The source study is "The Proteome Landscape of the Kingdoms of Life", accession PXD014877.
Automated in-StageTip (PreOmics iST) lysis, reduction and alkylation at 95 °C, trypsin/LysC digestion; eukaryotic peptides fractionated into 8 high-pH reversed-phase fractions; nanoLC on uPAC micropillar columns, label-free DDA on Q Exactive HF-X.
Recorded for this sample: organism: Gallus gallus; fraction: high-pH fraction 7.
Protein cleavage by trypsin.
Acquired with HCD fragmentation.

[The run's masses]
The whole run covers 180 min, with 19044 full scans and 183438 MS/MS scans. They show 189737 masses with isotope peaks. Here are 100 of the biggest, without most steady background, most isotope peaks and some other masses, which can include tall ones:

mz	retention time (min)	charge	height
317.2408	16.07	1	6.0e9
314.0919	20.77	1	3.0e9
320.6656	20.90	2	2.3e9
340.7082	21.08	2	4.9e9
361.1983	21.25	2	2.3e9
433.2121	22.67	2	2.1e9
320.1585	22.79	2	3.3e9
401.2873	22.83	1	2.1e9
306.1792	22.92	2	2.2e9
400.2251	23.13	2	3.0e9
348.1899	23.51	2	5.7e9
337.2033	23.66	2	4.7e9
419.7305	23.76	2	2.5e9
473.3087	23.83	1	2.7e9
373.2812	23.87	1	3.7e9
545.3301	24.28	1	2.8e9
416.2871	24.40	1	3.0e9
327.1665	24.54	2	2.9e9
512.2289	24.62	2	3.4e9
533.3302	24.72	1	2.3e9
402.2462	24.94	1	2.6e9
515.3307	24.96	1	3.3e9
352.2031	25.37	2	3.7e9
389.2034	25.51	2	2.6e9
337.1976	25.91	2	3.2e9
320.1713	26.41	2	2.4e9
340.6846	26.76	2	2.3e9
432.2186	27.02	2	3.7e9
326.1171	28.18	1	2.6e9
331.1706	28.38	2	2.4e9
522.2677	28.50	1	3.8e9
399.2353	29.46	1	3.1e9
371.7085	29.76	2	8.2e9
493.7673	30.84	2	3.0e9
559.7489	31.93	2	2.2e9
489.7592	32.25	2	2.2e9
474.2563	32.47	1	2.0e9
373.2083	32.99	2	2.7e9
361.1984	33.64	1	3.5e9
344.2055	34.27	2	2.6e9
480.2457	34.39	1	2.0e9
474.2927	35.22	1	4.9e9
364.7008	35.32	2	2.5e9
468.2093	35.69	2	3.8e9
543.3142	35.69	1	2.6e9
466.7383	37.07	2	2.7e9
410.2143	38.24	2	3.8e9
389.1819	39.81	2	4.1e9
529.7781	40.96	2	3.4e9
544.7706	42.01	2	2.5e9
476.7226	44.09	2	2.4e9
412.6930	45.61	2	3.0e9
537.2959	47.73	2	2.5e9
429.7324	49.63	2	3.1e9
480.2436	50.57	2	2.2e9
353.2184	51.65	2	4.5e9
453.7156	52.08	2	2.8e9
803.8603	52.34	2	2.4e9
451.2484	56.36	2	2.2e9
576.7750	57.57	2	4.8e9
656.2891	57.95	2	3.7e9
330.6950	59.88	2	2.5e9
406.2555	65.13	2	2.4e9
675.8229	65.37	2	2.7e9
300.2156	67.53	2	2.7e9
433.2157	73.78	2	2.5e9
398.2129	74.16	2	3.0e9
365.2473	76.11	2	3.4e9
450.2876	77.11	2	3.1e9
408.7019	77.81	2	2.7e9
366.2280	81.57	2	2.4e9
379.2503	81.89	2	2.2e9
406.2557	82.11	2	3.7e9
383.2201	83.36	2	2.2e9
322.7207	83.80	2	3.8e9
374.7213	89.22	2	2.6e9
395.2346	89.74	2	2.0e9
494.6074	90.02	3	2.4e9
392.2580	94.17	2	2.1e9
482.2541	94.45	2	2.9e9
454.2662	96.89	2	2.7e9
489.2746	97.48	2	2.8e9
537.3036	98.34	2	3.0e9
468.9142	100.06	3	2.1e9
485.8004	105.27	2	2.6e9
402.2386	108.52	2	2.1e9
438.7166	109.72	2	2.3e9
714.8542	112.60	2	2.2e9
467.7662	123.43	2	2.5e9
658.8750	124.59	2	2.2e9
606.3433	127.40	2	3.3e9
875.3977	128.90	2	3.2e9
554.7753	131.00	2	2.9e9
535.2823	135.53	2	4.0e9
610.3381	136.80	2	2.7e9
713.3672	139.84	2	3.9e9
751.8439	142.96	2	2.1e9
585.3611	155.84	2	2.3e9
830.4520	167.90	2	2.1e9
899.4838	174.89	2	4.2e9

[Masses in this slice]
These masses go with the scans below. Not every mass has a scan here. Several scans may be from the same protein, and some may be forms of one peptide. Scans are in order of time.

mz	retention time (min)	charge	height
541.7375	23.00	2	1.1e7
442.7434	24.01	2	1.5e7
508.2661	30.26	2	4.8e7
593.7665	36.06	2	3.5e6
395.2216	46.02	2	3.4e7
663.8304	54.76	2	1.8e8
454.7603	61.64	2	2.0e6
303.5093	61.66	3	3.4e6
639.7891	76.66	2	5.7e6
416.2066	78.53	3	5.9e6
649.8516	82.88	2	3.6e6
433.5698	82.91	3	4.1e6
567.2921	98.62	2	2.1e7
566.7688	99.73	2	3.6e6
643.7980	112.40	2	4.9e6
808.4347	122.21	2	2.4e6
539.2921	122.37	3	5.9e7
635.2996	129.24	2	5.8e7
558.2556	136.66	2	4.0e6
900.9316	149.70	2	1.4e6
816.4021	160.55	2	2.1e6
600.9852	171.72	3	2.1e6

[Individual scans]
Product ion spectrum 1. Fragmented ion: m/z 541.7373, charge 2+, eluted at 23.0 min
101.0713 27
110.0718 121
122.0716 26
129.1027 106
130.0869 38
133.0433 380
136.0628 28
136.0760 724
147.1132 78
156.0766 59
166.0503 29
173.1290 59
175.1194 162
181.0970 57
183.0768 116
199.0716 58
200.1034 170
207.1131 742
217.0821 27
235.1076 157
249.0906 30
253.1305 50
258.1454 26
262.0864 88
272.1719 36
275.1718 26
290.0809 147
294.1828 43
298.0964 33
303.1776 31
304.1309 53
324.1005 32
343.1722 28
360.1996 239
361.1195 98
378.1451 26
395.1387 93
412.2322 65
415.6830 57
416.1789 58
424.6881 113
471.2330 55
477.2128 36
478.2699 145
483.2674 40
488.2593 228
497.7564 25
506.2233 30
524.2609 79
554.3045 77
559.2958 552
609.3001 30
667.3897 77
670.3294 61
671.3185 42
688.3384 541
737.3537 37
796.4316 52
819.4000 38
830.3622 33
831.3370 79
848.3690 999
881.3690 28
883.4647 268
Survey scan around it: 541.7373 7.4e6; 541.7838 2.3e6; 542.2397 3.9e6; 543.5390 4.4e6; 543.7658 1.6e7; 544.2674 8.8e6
Best candidate: AYC[+57.0215]EAQGQR
Confidence in the match: 99%
Source protein: Exosome complex component 10 (EXOSC10, A0A8V0ZSG2)
Peak assignments: {"175.1194": "y1", "303.1776": "y2", "360.1996": "y3", "488.2593": "y4", "559.2958": "y5", "688.3384": "y6", "848.3690": "y7", "424.6881": "y7++", "506.2233": "y8++", "235.1076": "b2", "395.1387": "b3", "343.1722": "y3-NH3", "471.2330": "y4-NH3", "670.3294": "y6-H2O", "671.3185": "y6-NH3", "830.3622": "y7-H2O", "831.3370": "y7-NH3", "415.6830": "y7-H2O++", "416.1789": "y7-NH3++", "207.1131": "a2", "262.0864": "internal C[+57.0215]E-CO", "290.0809": "internal C[+57.0215]E", "324.1005": "internal YC[+57.0215]", "361.1195": "internal C[+57.0215]EA", "101.0713": "imm(Q)", "133.0433": "imm(C(cam))", "136.0760": "imm(Y)"}
Probable co-eluting peptide: AQSELAAHQK (2+), giving y1 147.1132, b2 200.1034, y2 275.1718, y3 412.2322, y4 483.2674, y5 554.3045, y6 667.3897, y7 796.4316, y8 883.4647

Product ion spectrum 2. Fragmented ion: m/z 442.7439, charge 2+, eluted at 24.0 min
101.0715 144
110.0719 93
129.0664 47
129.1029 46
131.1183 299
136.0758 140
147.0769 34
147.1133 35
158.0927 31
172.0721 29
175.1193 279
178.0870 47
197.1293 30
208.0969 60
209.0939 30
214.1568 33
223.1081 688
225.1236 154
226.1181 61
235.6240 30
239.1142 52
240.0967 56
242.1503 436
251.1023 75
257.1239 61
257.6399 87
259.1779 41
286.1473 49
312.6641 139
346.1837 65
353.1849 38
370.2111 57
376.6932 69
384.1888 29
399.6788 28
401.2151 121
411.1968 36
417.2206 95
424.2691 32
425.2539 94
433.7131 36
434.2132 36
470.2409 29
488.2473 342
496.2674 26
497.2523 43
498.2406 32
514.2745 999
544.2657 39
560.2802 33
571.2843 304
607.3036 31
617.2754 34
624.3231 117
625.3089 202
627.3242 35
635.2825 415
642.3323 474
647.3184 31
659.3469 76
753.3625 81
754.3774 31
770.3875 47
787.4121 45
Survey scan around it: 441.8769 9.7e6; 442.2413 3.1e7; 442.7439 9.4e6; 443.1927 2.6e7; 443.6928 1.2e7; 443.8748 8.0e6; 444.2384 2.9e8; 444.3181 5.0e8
Best candidate: LQQPAGNR picked at isotope +1
Confidence in the match: 99%
Source protein: Exosome complex component 10 (EXOSC10, A0A8V0ZSG2)
Peak assignments: {"175.1193": "y1", "346.1837": "y3", "417.2206": "y4", "514.2745": "y5", "257.6399": "y5++", "642.3323": "y6", "770.3875": "y7", "242.1503": "b2", "370.2111": "b3", "158.0927": "y1-NH3", "497.2523": "y5-NH3", "625.3089": "y6-NH3", "753.3625": "y7-NH3", "225.1236": "b2-NH3", "353.1849": "b3-NH3", "214.1568": "a2", "129.0664": "internal AG", "172.0721": "internal GN", "226.1181": "internal QP", "257.1239": "internal QQ", "101.0715": "imm(Q)"}

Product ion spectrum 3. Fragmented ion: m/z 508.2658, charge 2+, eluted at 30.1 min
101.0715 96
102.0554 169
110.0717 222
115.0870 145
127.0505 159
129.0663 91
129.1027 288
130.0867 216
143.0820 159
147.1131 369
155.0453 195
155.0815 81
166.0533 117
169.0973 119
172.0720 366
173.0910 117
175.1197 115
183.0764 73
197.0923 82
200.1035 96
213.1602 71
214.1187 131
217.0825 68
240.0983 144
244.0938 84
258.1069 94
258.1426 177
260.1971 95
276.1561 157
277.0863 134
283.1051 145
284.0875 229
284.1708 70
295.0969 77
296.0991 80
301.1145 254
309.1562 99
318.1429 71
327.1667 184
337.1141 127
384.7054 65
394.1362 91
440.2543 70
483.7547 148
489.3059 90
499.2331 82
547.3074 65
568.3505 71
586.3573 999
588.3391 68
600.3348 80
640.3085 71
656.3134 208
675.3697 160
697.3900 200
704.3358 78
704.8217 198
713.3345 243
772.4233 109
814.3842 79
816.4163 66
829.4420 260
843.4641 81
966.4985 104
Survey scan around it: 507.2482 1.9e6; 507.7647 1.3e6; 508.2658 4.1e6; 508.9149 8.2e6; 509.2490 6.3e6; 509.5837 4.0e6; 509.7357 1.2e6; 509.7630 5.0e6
Best candidate: GNEQPTQLK picked at isotope +1
Confidence in the match: 99%
Source protein: Exosome complex component 10 (EXOSC10, A0A8V0ZSG2)
Peak assignments: {"147.1131": "y1", "260.1971": "y2", "489.3059": "y4", "586.3573": "y5", "843.4641": "y7", "172.0720": "b2", "301.1145": "b3", "129.1027": "y1-H2O", "130.0867": "y1-NH3", "568.3505": "y5-H2O", "697.3900": "y6-NH3", "155.0453": "b2-NH3", "283.1051": "b3-H2O", "284.0875": "b3-NH3", "309.1562": "internal QPT-H2O", "327.1667": "internal QPT", "440.2543": "internal PTQL", "101.0715": "imm(Q)", "102.0554": "imm(E)"}

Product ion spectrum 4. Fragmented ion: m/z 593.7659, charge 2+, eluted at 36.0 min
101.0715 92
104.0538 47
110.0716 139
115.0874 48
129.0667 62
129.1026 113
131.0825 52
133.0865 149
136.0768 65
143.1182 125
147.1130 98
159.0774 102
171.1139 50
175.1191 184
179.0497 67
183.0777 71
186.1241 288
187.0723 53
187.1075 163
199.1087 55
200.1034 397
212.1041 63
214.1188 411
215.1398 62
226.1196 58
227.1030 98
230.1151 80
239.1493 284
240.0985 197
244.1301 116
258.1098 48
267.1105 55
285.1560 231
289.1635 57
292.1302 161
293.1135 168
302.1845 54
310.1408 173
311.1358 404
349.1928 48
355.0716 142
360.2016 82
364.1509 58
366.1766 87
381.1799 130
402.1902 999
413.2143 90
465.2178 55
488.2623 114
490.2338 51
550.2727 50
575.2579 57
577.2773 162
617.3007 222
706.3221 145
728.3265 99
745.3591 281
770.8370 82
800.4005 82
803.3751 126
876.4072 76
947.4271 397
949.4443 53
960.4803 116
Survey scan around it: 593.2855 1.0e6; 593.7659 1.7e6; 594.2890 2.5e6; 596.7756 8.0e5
Best candidate: [-17.0265]-QQAMQEQANR
Confidence in the match: 99%
Source protein: Exosome complex component 10 (EXOSC10, A0A8V0ZSG2)
Peak assignments: {"175.1191": "y1", "289.1635": "y2", "360.2016": "y3", "488.2623": "y4", "617.3007": "y5", "745.3591": "y6", "876.4072": "y7", "947.4271": "y8", "240.0985": "b2", "311.1358": "b3", "728.3265": "y6-NH3", "465.2178": "y8-H2O++", "212.1041": "a2", "101.0715": "imm(Q)", "104.0538": "imm(M)"}

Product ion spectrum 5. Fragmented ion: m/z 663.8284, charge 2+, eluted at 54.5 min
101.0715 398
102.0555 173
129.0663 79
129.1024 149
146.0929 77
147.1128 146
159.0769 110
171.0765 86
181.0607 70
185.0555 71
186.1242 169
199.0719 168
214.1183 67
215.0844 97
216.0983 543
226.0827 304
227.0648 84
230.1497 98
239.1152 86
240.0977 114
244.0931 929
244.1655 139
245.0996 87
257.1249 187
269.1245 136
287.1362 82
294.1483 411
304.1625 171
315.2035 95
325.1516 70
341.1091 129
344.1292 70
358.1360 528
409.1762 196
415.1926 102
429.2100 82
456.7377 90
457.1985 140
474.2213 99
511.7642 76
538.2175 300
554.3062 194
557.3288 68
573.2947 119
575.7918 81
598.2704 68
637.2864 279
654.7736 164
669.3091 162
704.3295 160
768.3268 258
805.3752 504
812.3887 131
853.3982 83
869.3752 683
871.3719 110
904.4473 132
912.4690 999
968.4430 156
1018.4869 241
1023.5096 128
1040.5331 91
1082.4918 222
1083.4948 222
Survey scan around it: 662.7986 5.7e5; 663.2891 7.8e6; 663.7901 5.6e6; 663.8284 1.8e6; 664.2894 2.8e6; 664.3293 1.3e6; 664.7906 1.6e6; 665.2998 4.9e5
Best candidate: ASQQPEELEAPK
Confidence in the match: 99%
Source protein: Exosome complex component 10 (EXOSC10, A0A8V0ZSG2)
Peak assignments: {"147.1128": "y1", "244.1655": "y2", "315.2035": "y3", "557.3288": "y5", "912.4690": "y8", "456.7377": "y8++", "1040.5331": "y9", "159.0769": "b2", "287.1362": "b3", "415.1926": "b4", "1083.4948": "b10", "129.1024": "y1-H2O", "1023.5096": "y9-NH3", "511.7642": "y9-H2O++", "575.7918": "y10-H2O++", "269.1245": "b3-H2O", "598.2704": "internal PEELE", "669.3091": "internal PEELEA", "101.0715": "imm(Q)", "102.0555": "imm(E)"}
Probable co-eluting peptide: NENVTMVEDM[+15.9949]K (2+), giving b2 244.0931, y2 294.1483, b3 358.1360, y3 409.1762, y4 538.2175, y5 637.2864, y6 768.3268, y7 869.3752, y8 968.4430, y9 1082.4918

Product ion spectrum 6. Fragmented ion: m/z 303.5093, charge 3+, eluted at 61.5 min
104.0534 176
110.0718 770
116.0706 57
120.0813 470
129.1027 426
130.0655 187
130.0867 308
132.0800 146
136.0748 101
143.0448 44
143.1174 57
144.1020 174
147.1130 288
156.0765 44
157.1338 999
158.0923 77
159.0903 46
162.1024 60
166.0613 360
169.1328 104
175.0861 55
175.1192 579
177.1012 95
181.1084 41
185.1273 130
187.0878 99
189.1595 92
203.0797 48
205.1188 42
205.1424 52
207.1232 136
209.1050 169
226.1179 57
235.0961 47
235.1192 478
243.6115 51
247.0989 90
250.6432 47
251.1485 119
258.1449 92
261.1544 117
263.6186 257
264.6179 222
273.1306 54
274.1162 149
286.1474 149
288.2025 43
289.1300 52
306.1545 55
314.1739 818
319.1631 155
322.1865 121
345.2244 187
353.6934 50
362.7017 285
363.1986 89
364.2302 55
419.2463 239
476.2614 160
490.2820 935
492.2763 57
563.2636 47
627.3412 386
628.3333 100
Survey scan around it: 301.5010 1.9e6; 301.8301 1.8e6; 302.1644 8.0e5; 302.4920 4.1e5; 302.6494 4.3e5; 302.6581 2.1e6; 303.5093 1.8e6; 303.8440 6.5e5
Best candidate: ALPHAIMR
Confidence in the match: 99%
Source protein: Actin, aortic smooth muscle (ACTA2, P08023) (or a close relative)
Peak assignments: {"175.1192": "y1", "306.1545": "y2", "627.3412": "y5", "314.1739": "y5++", "362.7017": "y6++", "185.1273": "b2", "419.2463": "b4", "490.2820": "b5", "158.0923": "y1-NH3", "289.1300": "y2-NH3", "157.1338": "a2", "181.1084": "internal HA-CO", "207.1232": "internal PH-CO", "209.1050": "internal HA", "235.1192": "internal PH", "322.1865": "internal HAI", "104.0534": "imm(M)", "110.0718": "imm(H)"}

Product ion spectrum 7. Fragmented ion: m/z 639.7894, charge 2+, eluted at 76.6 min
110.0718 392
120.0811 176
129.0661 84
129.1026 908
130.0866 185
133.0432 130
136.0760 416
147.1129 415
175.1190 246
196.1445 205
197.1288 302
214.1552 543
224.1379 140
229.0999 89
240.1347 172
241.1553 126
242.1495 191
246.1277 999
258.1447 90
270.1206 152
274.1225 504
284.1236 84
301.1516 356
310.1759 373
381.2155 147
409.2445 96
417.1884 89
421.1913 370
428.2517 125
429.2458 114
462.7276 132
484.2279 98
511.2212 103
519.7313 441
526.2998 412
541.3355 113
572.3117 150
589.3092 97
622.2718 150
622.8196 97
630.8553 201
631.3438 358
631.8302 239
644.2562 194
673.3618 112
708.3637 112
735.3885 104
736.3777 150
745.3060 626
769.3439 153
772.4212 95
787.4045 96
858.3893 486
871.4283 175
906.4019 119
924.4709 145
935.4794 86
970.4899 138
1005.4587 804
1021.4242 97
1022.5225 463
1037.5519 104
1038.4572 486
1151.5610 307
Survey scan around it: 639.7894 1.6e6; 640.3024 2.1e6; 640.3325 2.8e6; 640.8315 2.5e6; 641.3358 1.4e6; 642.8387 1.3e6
Best candidate: C[+57.0215]LFLTC[+57.0215]GHDR
Confidence in the match: 99%
Source protein: EMAP like 3 (EML3, A0A8V0X3A0)
Peak assignments: {"175.1190": "y1", "484.2279": "y4", "644.2562": "y5", "745.3060": "y6", "858.3893": "y7", "1005.4587": "y8", "274.1225": "b2", "421.1913": "b3", "133.0432": "a1", "246.1277": "a2", "110.0718": "imm(H)", "120.0811": "imm(F)"}

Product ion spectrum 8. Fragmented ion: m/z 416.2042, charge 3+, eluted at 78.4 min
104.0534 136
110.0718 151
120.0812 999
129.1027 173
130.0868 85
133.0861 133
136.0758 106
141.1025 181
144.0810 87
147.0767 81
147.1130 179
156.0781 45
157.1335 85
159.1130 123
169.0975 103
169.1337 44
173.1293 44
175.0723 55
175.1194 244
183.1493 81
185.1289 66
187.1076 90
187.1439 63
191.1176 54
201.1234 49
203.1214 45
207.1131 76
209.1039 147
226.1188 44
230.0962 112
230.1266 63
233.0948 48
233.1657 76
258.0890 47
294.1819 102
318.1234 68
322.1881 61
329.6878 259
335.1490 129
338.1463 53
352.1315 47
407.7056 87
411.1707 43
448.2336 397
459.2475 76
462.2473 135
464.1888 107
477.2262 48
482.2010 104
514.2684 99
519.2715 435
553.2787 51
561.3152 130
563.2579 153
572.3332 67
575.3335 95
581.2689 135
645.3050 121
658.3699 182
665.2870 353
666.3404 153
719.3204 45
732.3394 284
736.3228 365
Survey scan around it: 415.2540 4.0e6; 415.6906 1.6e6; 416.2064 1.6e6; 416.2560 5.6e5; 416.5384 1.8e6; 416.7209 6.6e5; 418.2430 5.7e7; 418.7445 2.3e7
Best candidate: AHEGSVFALC[+57.0215]R
Confidence in the match: 99%
Source protein: EMAP like 3 (EML3, A0A8V0X3A0)
Peak assignments: {"175.1194": "y1", "335.1490": "y2", "448.2336": "y3", "519.2715": "y4", "666.3404": "y5", "209.1039": "b2", "338.1463": "b3", "482.2010": "b5", "581.2689": "b6", "318.1234": "y2-NH3", "464.1888": "b5-H2O", "563.2579": "b6-H2O", "110.0718": "imm(H)", "120.0812": "imm(F)"}

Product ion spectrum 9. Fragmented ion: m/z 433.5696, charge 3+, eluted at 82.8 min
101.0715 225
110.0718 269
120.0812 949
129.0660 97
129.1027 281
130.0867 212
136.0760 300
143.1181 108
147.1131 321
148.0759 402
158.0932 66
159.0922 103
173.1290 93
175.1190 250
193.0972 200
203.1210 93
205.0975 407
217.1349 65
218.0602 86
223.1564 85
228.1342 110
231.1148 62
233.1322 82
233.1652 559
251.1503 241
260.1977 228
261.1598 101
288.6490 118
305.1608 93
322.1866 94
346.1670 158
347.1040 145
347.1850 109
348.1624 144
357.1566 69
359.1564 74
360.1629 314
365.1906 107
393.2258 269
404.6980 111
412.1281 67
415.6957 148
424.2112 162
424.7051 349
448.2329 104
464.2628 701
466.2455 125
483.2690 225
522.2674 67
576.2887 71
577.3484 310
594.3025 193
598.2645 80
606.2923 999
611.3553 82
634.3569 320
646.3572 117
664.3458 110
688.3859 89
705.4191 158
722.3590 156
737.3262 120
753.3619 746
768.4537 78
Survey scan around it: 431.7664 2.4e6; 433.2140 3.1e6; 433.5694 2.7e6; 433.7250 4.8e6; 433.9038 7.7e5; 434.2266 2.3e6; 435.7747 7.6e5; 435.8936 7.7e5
Best candidate: HLNTQQLAAFR
Confidence in the match: 99%
Source protein: Exosome complex component 10 (EXOSC10, A0A8V0ZSG2)
Peak assignments: {"175.1190": "y1", "322.1866": "y2", "393.2258": "y3", "464.2628": "y4", "577.3484": "y5", "251.1503": "b2", "365.1906": "b3", "466.2455": "b4", "594.3025": "b5", "722.3590": "b6", "158.0932": "y1-NH3", "305.1608": "y2-NH3", "688.3859": "y6-NH3", "347.1850": "b3-H2O", "348.1624": "b3-NH3", "448.2329": "b4-H2O", "576.2887": "b5-H2O", "288.6490": "b5-H2O++", "223.1564": "a2", "101.0715": "imm(Q)", "110.0718": "imm(H)", "120.0812": "imm(F)"}

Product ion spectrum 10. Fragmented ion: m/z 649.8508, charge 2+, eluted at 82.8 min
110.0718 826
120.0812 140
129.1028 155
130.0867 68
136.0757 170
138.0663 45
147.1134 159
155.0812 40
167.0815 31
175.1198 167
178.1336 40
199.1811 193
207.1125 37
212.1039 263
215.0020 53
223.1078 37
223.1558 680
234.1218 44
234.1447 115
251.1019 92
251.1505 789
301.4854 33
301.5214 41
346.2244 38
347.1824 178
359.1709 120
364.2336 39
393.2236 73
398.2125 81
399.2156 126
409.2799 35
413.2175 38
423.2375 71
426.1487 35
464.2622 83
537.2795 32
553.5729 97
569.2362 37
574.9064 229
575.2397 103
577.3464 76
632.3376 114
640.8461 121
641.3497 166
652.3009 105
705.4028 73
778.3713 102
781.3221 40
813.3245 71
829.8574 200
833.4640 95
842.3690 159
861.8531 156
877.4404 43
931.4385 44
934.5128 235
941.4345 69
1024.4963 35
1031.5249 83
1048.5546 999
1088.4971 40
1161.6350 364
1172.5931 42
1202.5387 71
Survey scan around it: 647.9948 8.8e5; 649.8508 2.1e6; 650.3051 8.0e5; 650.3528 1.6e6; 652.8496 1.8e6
The same neutral mass as scan 9, at another charge and at about the same time. Shared peaks include scan 9's b2, y1, y3, y4 and y5.
Best candidate: HLNTQQLAAFR
Confidence in the match: 99%
Source protein: Exosome complex component 10 (EXOSC10, A0A8V0ZSG2)
Peak assignments: {"175.1198": "y1", "393.2236": "y3", "464.2622": "y4", "577.3464": "y5", "705.4028": "y6", "833.4640": "y7", "934.5128": "y8", "1048.5546": "y9", "1161.6350": "y10", "251.1505": "b2", "1031.5249": "y9-NH3", "347.1824": "b3-H2O", "223.1558": "a2", "640.8461": "p-H2O++", "110.0718": "imm(H)", "120.0812": "imm(F)", "641.3497": "p-H2O++ isotope"}

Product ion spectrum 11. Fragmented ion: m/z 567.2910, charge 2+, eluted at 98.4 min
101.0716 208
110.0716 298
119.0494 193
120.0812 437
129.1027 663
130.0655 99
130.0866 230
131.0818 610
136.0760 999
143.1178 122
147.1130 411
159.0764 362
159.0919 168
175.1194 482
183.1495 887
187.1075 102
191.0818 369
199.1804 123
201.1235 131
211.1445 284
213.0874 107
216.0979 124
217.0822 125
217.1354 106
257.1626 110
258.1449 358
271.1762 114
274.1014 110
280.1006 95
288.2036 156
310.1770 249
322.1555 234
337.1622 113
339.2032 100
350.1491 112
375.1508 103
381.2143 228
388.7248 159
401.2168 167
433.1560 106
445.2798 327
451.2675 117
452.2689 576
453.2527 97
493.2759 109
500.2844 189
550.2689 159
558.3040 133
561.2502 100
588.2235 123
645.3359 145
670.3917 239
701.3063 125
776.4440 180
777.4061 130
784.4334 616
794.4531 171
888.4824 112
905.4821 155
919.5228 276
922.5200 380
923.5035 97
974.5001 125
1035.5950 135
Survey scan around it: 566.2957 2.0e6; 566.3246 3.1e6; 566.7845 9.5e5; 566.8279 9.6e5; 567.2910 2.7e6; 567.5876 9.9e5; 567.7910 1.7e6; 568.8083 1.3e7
Best candidate: YWNGIVPER
Confidence in the match: 75%
Close rivals: something unlisted (confidence 25%)
Source protein: Notum, palmitoleoyl-protein carboxylesterase (NOTUM, A0A8V1AKN4), if the peptide is right
Peak assignments: {"175.1194": "y1", "401.2168": "y3", "500.2844": "y4", "670.3917": "y6", "784.4334": "y7", "350.1491": "b2", "322.1555": "a2", "136.0760": "imm(Y)", "159.0919": "imm(W)"}

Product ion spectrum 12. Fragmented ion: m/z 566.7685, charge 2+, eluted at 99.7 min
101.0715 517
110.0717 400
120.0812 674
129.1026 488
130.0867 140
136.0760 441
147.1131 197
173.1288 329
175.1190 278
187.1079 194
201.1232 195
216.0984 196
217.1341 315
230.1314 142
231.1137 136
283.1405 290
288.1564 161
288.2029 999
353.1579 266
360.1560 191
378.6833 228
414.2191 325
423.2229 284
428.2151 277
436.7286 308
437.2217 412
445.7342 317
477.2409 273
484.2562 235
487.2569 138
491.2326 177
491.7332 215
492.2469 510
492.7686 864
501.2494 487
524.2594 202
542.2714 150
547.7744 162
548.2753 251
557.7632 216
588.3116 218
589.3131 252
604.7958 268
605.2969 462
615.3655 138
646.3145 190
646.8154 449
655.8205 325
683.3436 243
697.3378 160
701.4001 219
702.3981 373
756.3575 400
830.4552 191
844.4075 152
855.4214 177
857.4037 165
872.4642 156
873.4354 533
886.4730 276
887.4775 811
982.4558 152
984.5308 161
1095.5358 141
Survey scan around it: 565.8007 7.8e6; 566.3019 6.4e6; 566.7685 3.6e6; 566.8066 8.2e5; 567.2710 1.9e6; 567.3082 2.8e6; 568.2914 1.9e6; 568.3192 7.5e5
Best candidate: QFTPFDYSK
Confidence in the match: 60%
Close rivals: something unlisted (confidence 40%)
Source protein: Exosome complex component 10 (EXOSC10, A0A8V0ZSG2), if the peptide is right
Peak assignments: {"147.1131": "y1", "756.3575": "y6", "378.6833": "y6++", "857.4037": "y7", "129.1026": "y1-H2O", "130.0867": "y1-NH3", "360.1560": "b3-NH3", "101.0715": "a1", "557.7632": "p-H2O++", "120.0812": "imm(F)", "136.0760": "imm(Y)"}

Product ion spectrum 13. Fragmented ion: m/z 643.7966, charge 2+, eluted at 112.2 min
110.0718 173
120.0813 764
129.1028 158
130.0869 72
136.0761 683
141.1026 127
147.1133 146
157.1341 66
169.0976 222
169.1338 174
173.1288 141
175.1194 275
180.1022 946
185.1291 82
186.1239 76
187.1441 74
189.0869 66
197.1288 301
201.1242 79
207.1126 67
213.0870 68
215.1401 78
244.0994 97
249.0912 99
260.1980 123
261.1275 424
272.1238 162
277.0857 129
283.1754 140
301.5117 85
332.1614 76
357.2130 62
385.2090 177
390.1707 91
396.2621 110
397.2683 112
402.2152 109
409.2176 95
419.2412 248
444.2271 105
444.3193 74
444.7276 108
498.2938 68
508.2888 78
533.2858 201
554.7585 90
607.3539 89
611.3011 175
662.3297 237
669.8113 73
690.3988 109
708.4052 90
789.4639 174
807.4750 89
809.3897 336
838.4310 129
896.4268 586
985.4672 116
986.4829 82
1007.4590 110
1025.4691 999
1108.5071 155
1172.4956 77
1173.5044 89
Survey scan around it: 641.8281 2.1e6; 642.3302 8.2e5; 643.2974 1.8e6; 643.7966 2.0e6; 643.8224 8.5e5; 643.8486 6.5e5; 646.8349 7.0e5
Best candidate: IM[+15.9949]ESFENPFR picked at isotope +1
Confidence in the match: 99%
Source protein: Exosome complex component 10 (EXOSC10, A0A8V0ZSG2)
Peak assignments: {"175.1194": "y1", "419.2412": "y3", "533.2858": "y4", "662.3297": "y5", "809.3897": "y6", "896.4268": "y7", "1025.4691": "y8", "1172.4956": "y9", "261.1275": "b2", "390.1707": "b3", "402.2152": "y3-NH3", "1007.4590": "y8-H2O", "1108.5071": "y9-CH4SO", "197.1288": "b2-CH4SO", "611.3011": "p-CH4SO++", "120.0813": "imm(F)", "1173.5044": "y9 isotope"}

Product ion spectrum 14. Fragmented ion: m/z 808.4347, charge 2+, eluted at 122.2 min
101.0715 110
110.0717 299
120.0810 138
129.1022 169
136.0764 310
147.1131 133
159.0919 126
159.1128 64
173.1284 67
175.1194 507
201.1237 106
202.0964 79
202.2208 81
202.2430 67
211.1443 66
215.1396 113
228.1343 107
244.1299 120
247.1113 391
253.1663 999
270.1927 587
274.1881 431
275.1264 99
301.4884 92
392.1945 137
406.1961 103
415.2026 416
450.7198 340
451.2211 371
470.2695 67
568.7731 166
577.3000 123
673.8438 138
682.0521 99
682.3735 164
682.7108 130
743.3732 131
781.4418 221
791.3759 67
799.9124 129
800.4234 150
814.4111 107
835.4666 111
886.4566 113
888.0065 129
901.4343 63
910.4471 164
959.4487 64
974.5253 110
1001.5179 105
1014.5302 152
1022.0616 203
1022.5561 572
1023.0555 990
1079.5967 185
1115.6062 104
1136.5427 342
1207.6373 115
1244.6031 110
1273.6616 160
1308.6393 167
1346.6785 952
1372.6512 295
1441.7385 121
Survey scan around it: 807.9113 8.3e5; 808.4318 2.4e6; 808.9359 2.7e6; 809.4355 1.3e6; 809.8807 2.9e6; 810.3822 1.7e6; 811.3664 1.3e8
Best candidate: IRPLPEEMIQYAR
Confidence in the match: 99%
Source protein: Exosome complex component 10 (EXOSC10, A0A8V0ZSG2)
Peak assignments: {"175.1194": "y1", "910.4471": "y7", "1136.5427": "y9", "568.7731": "y9++", "1346.6785": "y11", "673.8438": "y11++", "270.1927": "b2", "835.4666": "b7", "1079.5967": "b9", "1441.7385": "b12", "392.1945": "y3-NH3", "743.3732": "y12-NH3++", "253.1663": "b2-NH3", "101.0715": "imm(Q)", "136.0764": "imm(Y)"}

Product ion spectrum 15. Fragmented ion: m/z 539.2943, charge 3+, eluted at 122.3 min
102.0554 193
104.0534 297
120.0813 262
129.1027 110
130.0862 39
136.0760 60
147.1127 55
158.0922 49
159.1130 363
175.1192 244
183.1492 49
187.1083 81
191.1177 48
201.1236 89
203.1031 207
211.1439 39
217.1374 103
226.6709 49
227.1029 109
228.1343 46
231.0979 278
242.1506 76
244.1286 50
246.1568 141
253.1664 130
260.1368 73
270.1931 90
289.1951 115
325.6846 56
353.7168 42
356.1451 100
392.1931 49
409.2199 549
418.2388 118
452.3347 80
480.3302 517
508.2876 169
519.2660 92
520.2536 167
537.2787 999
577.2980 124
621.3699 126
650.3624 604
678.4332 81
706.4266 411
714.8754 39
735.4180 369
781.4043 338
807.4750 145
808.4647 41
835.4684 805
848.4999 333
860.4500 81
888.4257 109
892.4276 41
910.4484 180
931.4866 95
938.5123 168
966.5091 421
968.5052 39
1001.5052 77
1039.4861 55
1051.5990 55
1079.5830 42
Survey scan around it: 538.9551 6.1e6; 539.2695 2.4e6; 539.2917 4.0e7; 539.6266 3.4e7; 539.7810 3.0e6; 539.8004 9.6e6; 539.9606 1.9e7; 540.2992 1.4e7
Same neutral mass as scan 14, in a different charge state and at about the same time. The peaks in common include scan 14's b2, b7, y1 and y7.
Best candidate: IRPLPEEMIQYAR
Confidence in the match: 99%
Source protein: Exosome complex component 10 (EXOSC10, A0A8V0ZSG2)
Peak assignments: {"175.1192": "y1", "246.1568": "y2", "409.2199": "y3", "537.2787": "y4", "650.3624": "y5", "325.6846": "y5++", "781.4043": "y6", "910.4484": "y7", "1039.4861": "y8", "520.2536": "y8++", "270.1931": "b2", "480.3302": "b4", "289.1951": "b5++", "706.4266": "b6", "353.7168": "b6++", "835.4684": "b7", "418.2388": "b7++", "966.5091": "b8", "158.0922": "y1-NH3", "392.1931": "y3-NH3", "519.2660": "y4-H2O", "892.4276": "y7-H2O", "253.1664": "b2-NH3", "452.3347": "a4", "678.4332": "a6", "807.4750": "a7", "938.5123": "a8", "183.1492": "internal PL-CO", "211.1439": "internal PL", "227.1029": "internal PE", "242.1506": "internal IQ", "356.1451": "internal PEE", "102.0554": "imm(E)", "104.0534": "imm(M)", "136.0760": "imm(Y)"}

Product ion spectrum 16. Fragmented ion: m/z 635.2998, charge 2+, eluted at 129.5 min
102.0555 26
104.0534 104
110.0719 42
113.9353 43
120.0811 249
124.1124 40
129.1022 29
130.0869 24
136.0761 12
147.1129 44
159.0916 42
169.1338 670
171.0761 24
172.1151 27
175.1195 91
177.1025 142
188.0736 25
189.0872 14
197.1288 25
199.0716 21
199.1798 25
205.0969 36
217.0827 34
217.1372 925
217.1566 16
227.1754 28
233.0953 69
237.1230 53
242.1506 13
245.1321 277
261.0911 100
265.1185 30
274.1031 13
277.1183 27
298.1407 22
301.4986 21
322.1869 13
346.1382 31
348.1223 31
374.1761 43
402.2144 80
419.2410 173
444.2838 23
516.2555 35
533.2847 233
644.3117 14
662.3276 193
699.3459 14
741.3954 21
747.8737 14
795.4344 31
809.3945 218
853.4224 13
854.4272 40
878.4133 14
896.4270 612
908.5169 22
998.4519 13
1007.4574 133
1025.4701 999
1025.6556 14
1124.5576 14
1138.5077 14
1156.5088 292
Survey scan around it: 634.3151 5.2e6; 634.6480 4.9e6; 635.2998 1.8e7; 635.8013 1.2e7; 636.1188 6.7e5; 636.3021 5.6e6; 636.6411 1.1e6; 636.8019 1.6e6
Best candidate: IMESFENPFR
Confidence in the match: 99%
Source protein: Exosome complex component 10 (EXOSC10, A0A8V0ZSG2)
Peak assignments: {"175.1195": "y1", "322.1869": "y2", "419.2410": "y3", "533.2847": "y4", "662.3276": "y5", "809.3945": "y6", "896.4270": "y7", "1025.4701": "y8", "1156.5088": "y9", "245.1321": "b2", "374.1761": "b3", "402.2144": "y3-NH3", "516.2555": "y4-NH3", "644.3117": "y5-H2O", "878.4133": "y7-H2O", "1007.4574": "y8-H2O", "1138.5077": "y9-H2O", "217.1372": "a2", "189.0872": "internal ES-CO", "199.0716": "internal ES-H2O", "217.0827": "internal ES", "233.0953": "internal ME-CO", "261.0911": "internal ME", "277.1183": "internal FE", "348.1223": "internal MES", "102.0555": "imm(E)", "104.0534": "imm(M)", "120.0811": "imm(F)"}

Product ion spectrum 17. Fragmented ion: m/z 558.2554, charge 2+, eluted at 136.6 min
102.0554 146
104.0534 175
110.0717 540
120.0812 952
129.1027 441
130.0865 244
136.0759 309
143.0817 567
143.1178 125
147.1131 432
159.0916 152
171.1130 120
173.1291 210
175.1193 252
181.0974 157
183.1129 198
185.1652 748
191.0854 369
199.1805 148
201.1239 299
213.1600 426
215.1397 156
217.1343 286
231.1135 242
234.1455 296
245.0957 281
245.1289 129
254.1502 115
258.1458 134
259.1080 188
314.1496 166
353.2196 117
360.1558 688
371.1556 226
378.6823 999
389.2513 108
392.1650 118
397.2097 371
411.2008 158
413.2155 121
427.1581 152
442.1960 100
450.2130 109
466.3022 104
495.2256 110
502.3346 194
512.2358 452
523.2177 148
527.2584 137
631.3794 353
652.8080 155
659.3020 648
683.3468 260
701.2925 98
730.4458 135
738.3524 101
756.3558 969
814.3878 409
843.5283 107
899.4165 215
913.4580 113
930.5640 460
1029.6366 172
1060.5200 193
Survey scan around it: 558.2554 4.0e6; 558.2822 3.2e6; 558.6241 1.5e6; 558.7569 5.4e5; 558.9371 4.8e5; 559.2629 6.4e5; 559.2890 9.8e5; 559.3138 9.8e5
Best candidate: [-17.0265]-QFTPFDYSK
Confidence in the match: 99%
Source protein: Exosome complex component 10 (EXOSC10, A0A8V0ZSG2)
Peak assignments: {"147.1131": "y1", "234.1455": "y2", "397.2097": "y3", "512.2358": "y4", "659.3020": "y5", "756.3558": "y6", "378.6823": "y6++", "259.1080": "b2", "360.1558": "b3", "129.1027": "y1-H2O", "130.0865": "y1-NH3", "738.3524": "y6-H2O", "701.2925": "b6-H2O", "231.1135": "a2", "523.2177": "internal PFDY", "120.0812": "imm(F)", "136.0759": "imm(Y)"}

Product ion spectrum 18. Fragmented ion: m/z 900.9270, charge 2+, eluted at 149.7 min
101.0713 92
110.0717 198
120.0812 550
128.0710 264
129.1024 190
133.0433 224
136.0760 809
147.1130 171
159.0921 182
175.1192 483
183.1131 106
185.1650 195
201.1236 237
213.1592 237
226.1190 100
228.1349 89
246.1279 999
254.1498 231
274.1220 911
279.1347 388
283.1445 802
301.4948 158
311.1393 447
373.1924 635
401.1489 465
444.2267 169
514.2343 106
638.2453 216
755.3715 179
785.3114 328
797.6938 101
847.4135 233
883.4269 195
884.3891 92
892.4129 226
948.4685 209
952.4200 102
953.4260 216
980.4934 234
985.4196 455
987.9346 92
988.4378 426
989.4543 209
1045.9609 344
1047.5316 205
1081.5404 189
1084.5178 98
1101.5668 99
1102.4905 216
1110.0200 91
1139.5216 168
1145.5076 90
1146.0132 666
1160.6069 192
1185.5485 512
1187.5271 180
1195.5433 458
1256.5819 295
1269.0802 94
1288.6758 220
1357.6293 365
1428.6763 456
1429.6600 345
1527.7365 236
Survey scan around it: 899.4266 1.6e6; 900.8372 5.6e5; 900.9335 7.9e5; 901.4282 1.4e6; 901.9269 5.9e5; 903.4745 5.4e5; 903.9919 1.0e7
Best candidate: C[+57.0215]LVATATVSIFSEC[+57.0215]DK
Confidence in the match: 99%
Source protein: Exosome complex component 10 (EXOSC10, A0A8V0ZSG2)
Peak assignments: {"147.1130": "y1", "638.2453": "y5", "785.3114": "y6", "985.4196": "y8", "1185.5485": "y10", "1256.5819": "y11", "1357.6293": "y12", "1428.6763": "y13", "1527.7365": "y14", "274.1220": "b2", "373.1924": "b3", "444.2267": "b4", "129.1024": "y1-H2O", "755.3715": "y14-H2O++", "133.0433": "a1", "246.1279": "a2", "892.4129": "p-NH3++", "120.0812": "imm(F)"}

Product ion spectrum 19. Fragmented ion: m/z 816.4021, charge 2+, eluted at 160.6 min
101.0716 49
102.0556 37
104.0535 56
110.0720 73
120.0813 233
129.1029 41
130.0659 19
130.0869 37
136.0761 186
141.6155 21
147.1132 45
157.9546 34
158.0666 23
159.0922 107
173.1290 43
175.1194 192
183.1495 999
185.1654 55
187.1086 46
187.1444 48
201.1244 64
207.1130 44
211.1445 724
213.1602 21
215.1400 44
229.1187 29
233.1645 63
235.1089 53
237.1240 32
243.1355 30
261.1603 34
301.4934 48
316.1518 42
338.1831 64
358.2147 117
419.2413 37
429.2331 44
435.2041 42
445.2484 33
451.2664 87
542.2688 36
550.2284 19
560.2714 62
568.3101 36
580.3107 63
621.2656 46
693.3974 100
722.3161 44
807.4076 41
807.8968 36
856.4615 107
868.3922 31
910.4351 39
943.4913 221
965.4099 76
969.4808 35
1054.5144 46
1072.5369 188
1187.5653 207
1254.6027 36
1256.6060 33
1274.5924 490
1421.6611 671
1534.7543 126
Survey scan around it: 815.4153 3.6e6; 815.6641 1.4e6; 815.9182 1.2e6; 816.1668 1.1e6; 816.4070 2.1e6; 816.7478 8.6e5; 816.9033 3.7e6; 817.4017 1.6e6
Best candidate: PLFSDESYLELYR
Confidence in the match: 99%
Source protein: Exosome complex component 10 (EXOSC10, A0A8V0ZSG2)
Peak assignments: {"175.1194": "y1", "338.1831": "y2", "451.2664": "y3", "580.3107": "y4", "693.3974": "y5", "856.4615": "y6", "943.4913": "y7", "1072.5369": "y8", "1187.5653": "y9", "1274.5924": "y10", "1421.6611": "y11", "1534.7543": "y12", "211.1445": "b2", "358.2147": "b3", "445.2484": "b4", "560.2714": "b5", "1054.5144": "y8-H2O", "542.2688": "b5-H2O", "183.1495": "a2", "807.4076": "p-H2O++", "807.8968": "p-NH3++", "207.1130": "internal FS-CO", "215.1400": "internal LE-CO", "233.1645": "internal LF-CO", "235.1089": "internal FS", "243.1355": "internal LE", "261.1603": "internal LF", "102.0556": "imm(E)", "120.0813": "imm(F)", "136.0761": "imm(Y)"}

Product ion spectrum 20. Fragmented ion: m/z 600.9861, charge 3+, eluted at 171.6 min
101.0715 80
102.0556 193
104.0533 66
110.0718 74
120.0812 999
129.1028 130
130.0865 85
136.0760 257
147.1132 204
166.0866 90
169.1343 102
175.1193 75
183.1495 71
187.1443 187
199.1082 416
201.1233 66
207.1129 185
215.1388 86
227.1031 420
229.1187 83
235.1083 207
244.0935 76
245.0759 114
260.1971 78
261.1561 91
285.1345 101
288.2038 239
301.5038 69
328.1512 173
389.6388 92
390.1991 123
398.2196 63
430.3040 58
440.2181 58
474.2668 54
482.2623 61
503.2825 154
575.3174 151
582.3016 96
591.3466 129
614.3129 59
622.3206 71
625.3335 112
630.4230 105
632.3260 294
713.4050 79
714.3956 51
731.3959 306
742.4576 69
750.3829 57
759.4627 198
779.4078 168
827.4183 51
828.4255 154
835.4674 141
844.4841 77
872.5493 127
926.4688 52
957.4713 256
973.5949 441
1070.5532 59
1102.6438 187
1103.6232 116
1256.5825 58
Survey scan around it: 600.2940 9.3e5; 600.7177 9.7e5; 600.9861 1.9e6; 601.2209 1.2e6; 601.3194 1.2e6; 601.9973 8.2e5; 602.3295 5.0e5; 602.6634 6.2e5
Best candidate: HFITTLDELVELNEK
Confidence in the match: 99%
Source protein: Exosome complex component 10 (EXOSC10, A0A8V0ZSG2)
Peak assignments: {"147.1132": "y1", "390.1991": "y3", "503.2825": "y4", "632.3260": "y5", "731.3959": "y6", "844.4841": "y7", "285.1345": "b2", "398.2196": "b3", "713.4050": "b6", "828.4255": "b7", "957.4713": "b8", "1070.5532": "b9", "129.1028": "y1-H2O", "130.0865": "y1-NH3", "614.3129": "y5-H2O", "582.3016": "b5-H2O", "102.0556": "imm(E)", "110.0718": "imm(H)", "120.0812": "imm(F)"}

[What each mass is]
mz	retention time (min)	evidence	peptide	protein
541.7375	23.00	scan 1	AYC[+57.0215]EAQGQR	EXOSC10
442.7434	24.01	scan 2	LQQPAGNR picked at isotope +1	EXOSC10
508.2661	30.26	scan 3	GNEQPTQLK picked at isotope +1	EXOSC10
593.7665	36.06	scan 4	[-17.0265]-QQAMQEQANR	EXOSC10
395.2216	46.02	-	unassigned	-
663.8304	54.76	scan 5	ASQQPEELEAPK	EXOSC10
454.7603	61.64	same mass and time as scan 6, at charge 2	ALPHAIMR	ACTA2 (or a close relative)
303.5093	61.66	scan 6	ALPHAIMR	ACTA2 (or a close relative)
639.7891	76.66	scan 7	C[+57.0215]LFLTC[+57.0215]GHDR	EML3
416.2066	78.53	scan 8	AHEGSVFALC[+57.0215]R	EML3
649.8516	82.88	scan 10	HLNTQQLAAFR	EXOSC10
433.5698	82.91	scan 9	HLNTQQLAAFR	EXOSC10
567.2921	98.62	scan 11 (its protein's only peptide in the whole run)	YWNGIVPER (uncertain)	NOTUM, if the peptide is right (rests on one peptide)
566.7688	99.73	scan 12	QFTPFDYSK (uncertain)	EXOSC10, if the peptide is right
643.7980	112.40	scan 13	IM[+15.9949]ESFENPFR picked at isotope +1	EXOSC10
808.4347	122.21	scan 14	IRPLPEEMIQYAR	EXOSC10
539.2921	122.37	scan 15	IRPLPEEMIQYAR	EXOSC10
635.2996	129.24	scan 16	IMESFENPFR	EXOSC10
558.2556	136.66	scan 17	[-17.0265]-QFTPFDYSK	EXOSC10
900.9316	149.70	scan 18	C[+57.0215]LVATATVSIFSEC[+57.0215]DK	EXOSC10
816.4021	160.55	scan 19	PLFSDESYLELYR	EXOSC10
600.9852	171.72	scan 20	HFITTLDELVELNEK	EXOSC10

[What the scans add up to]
- Scans 1, 2, 3, 4, 5, 9, 10, 13, 14, 15, 16, 17, 18, 19 and 20: 12 peptides of Exosome complex component 10 (EXOSC10, A0A8V0ZSG2). These scans cover residues 29-37, 246-260, 383-395, 416-424, 441-453, 458-468, 615-630, 648-657, 734-743, 766-786 and 822-829 of its 849 residues. Scan 12 may belong here too.
- Scans 7 and 8: 2 peptides of EMAP like 3 (EML3, A0A8V0X3A0). These scans cover residues 588-598 and 686-695 of its 1028 residues.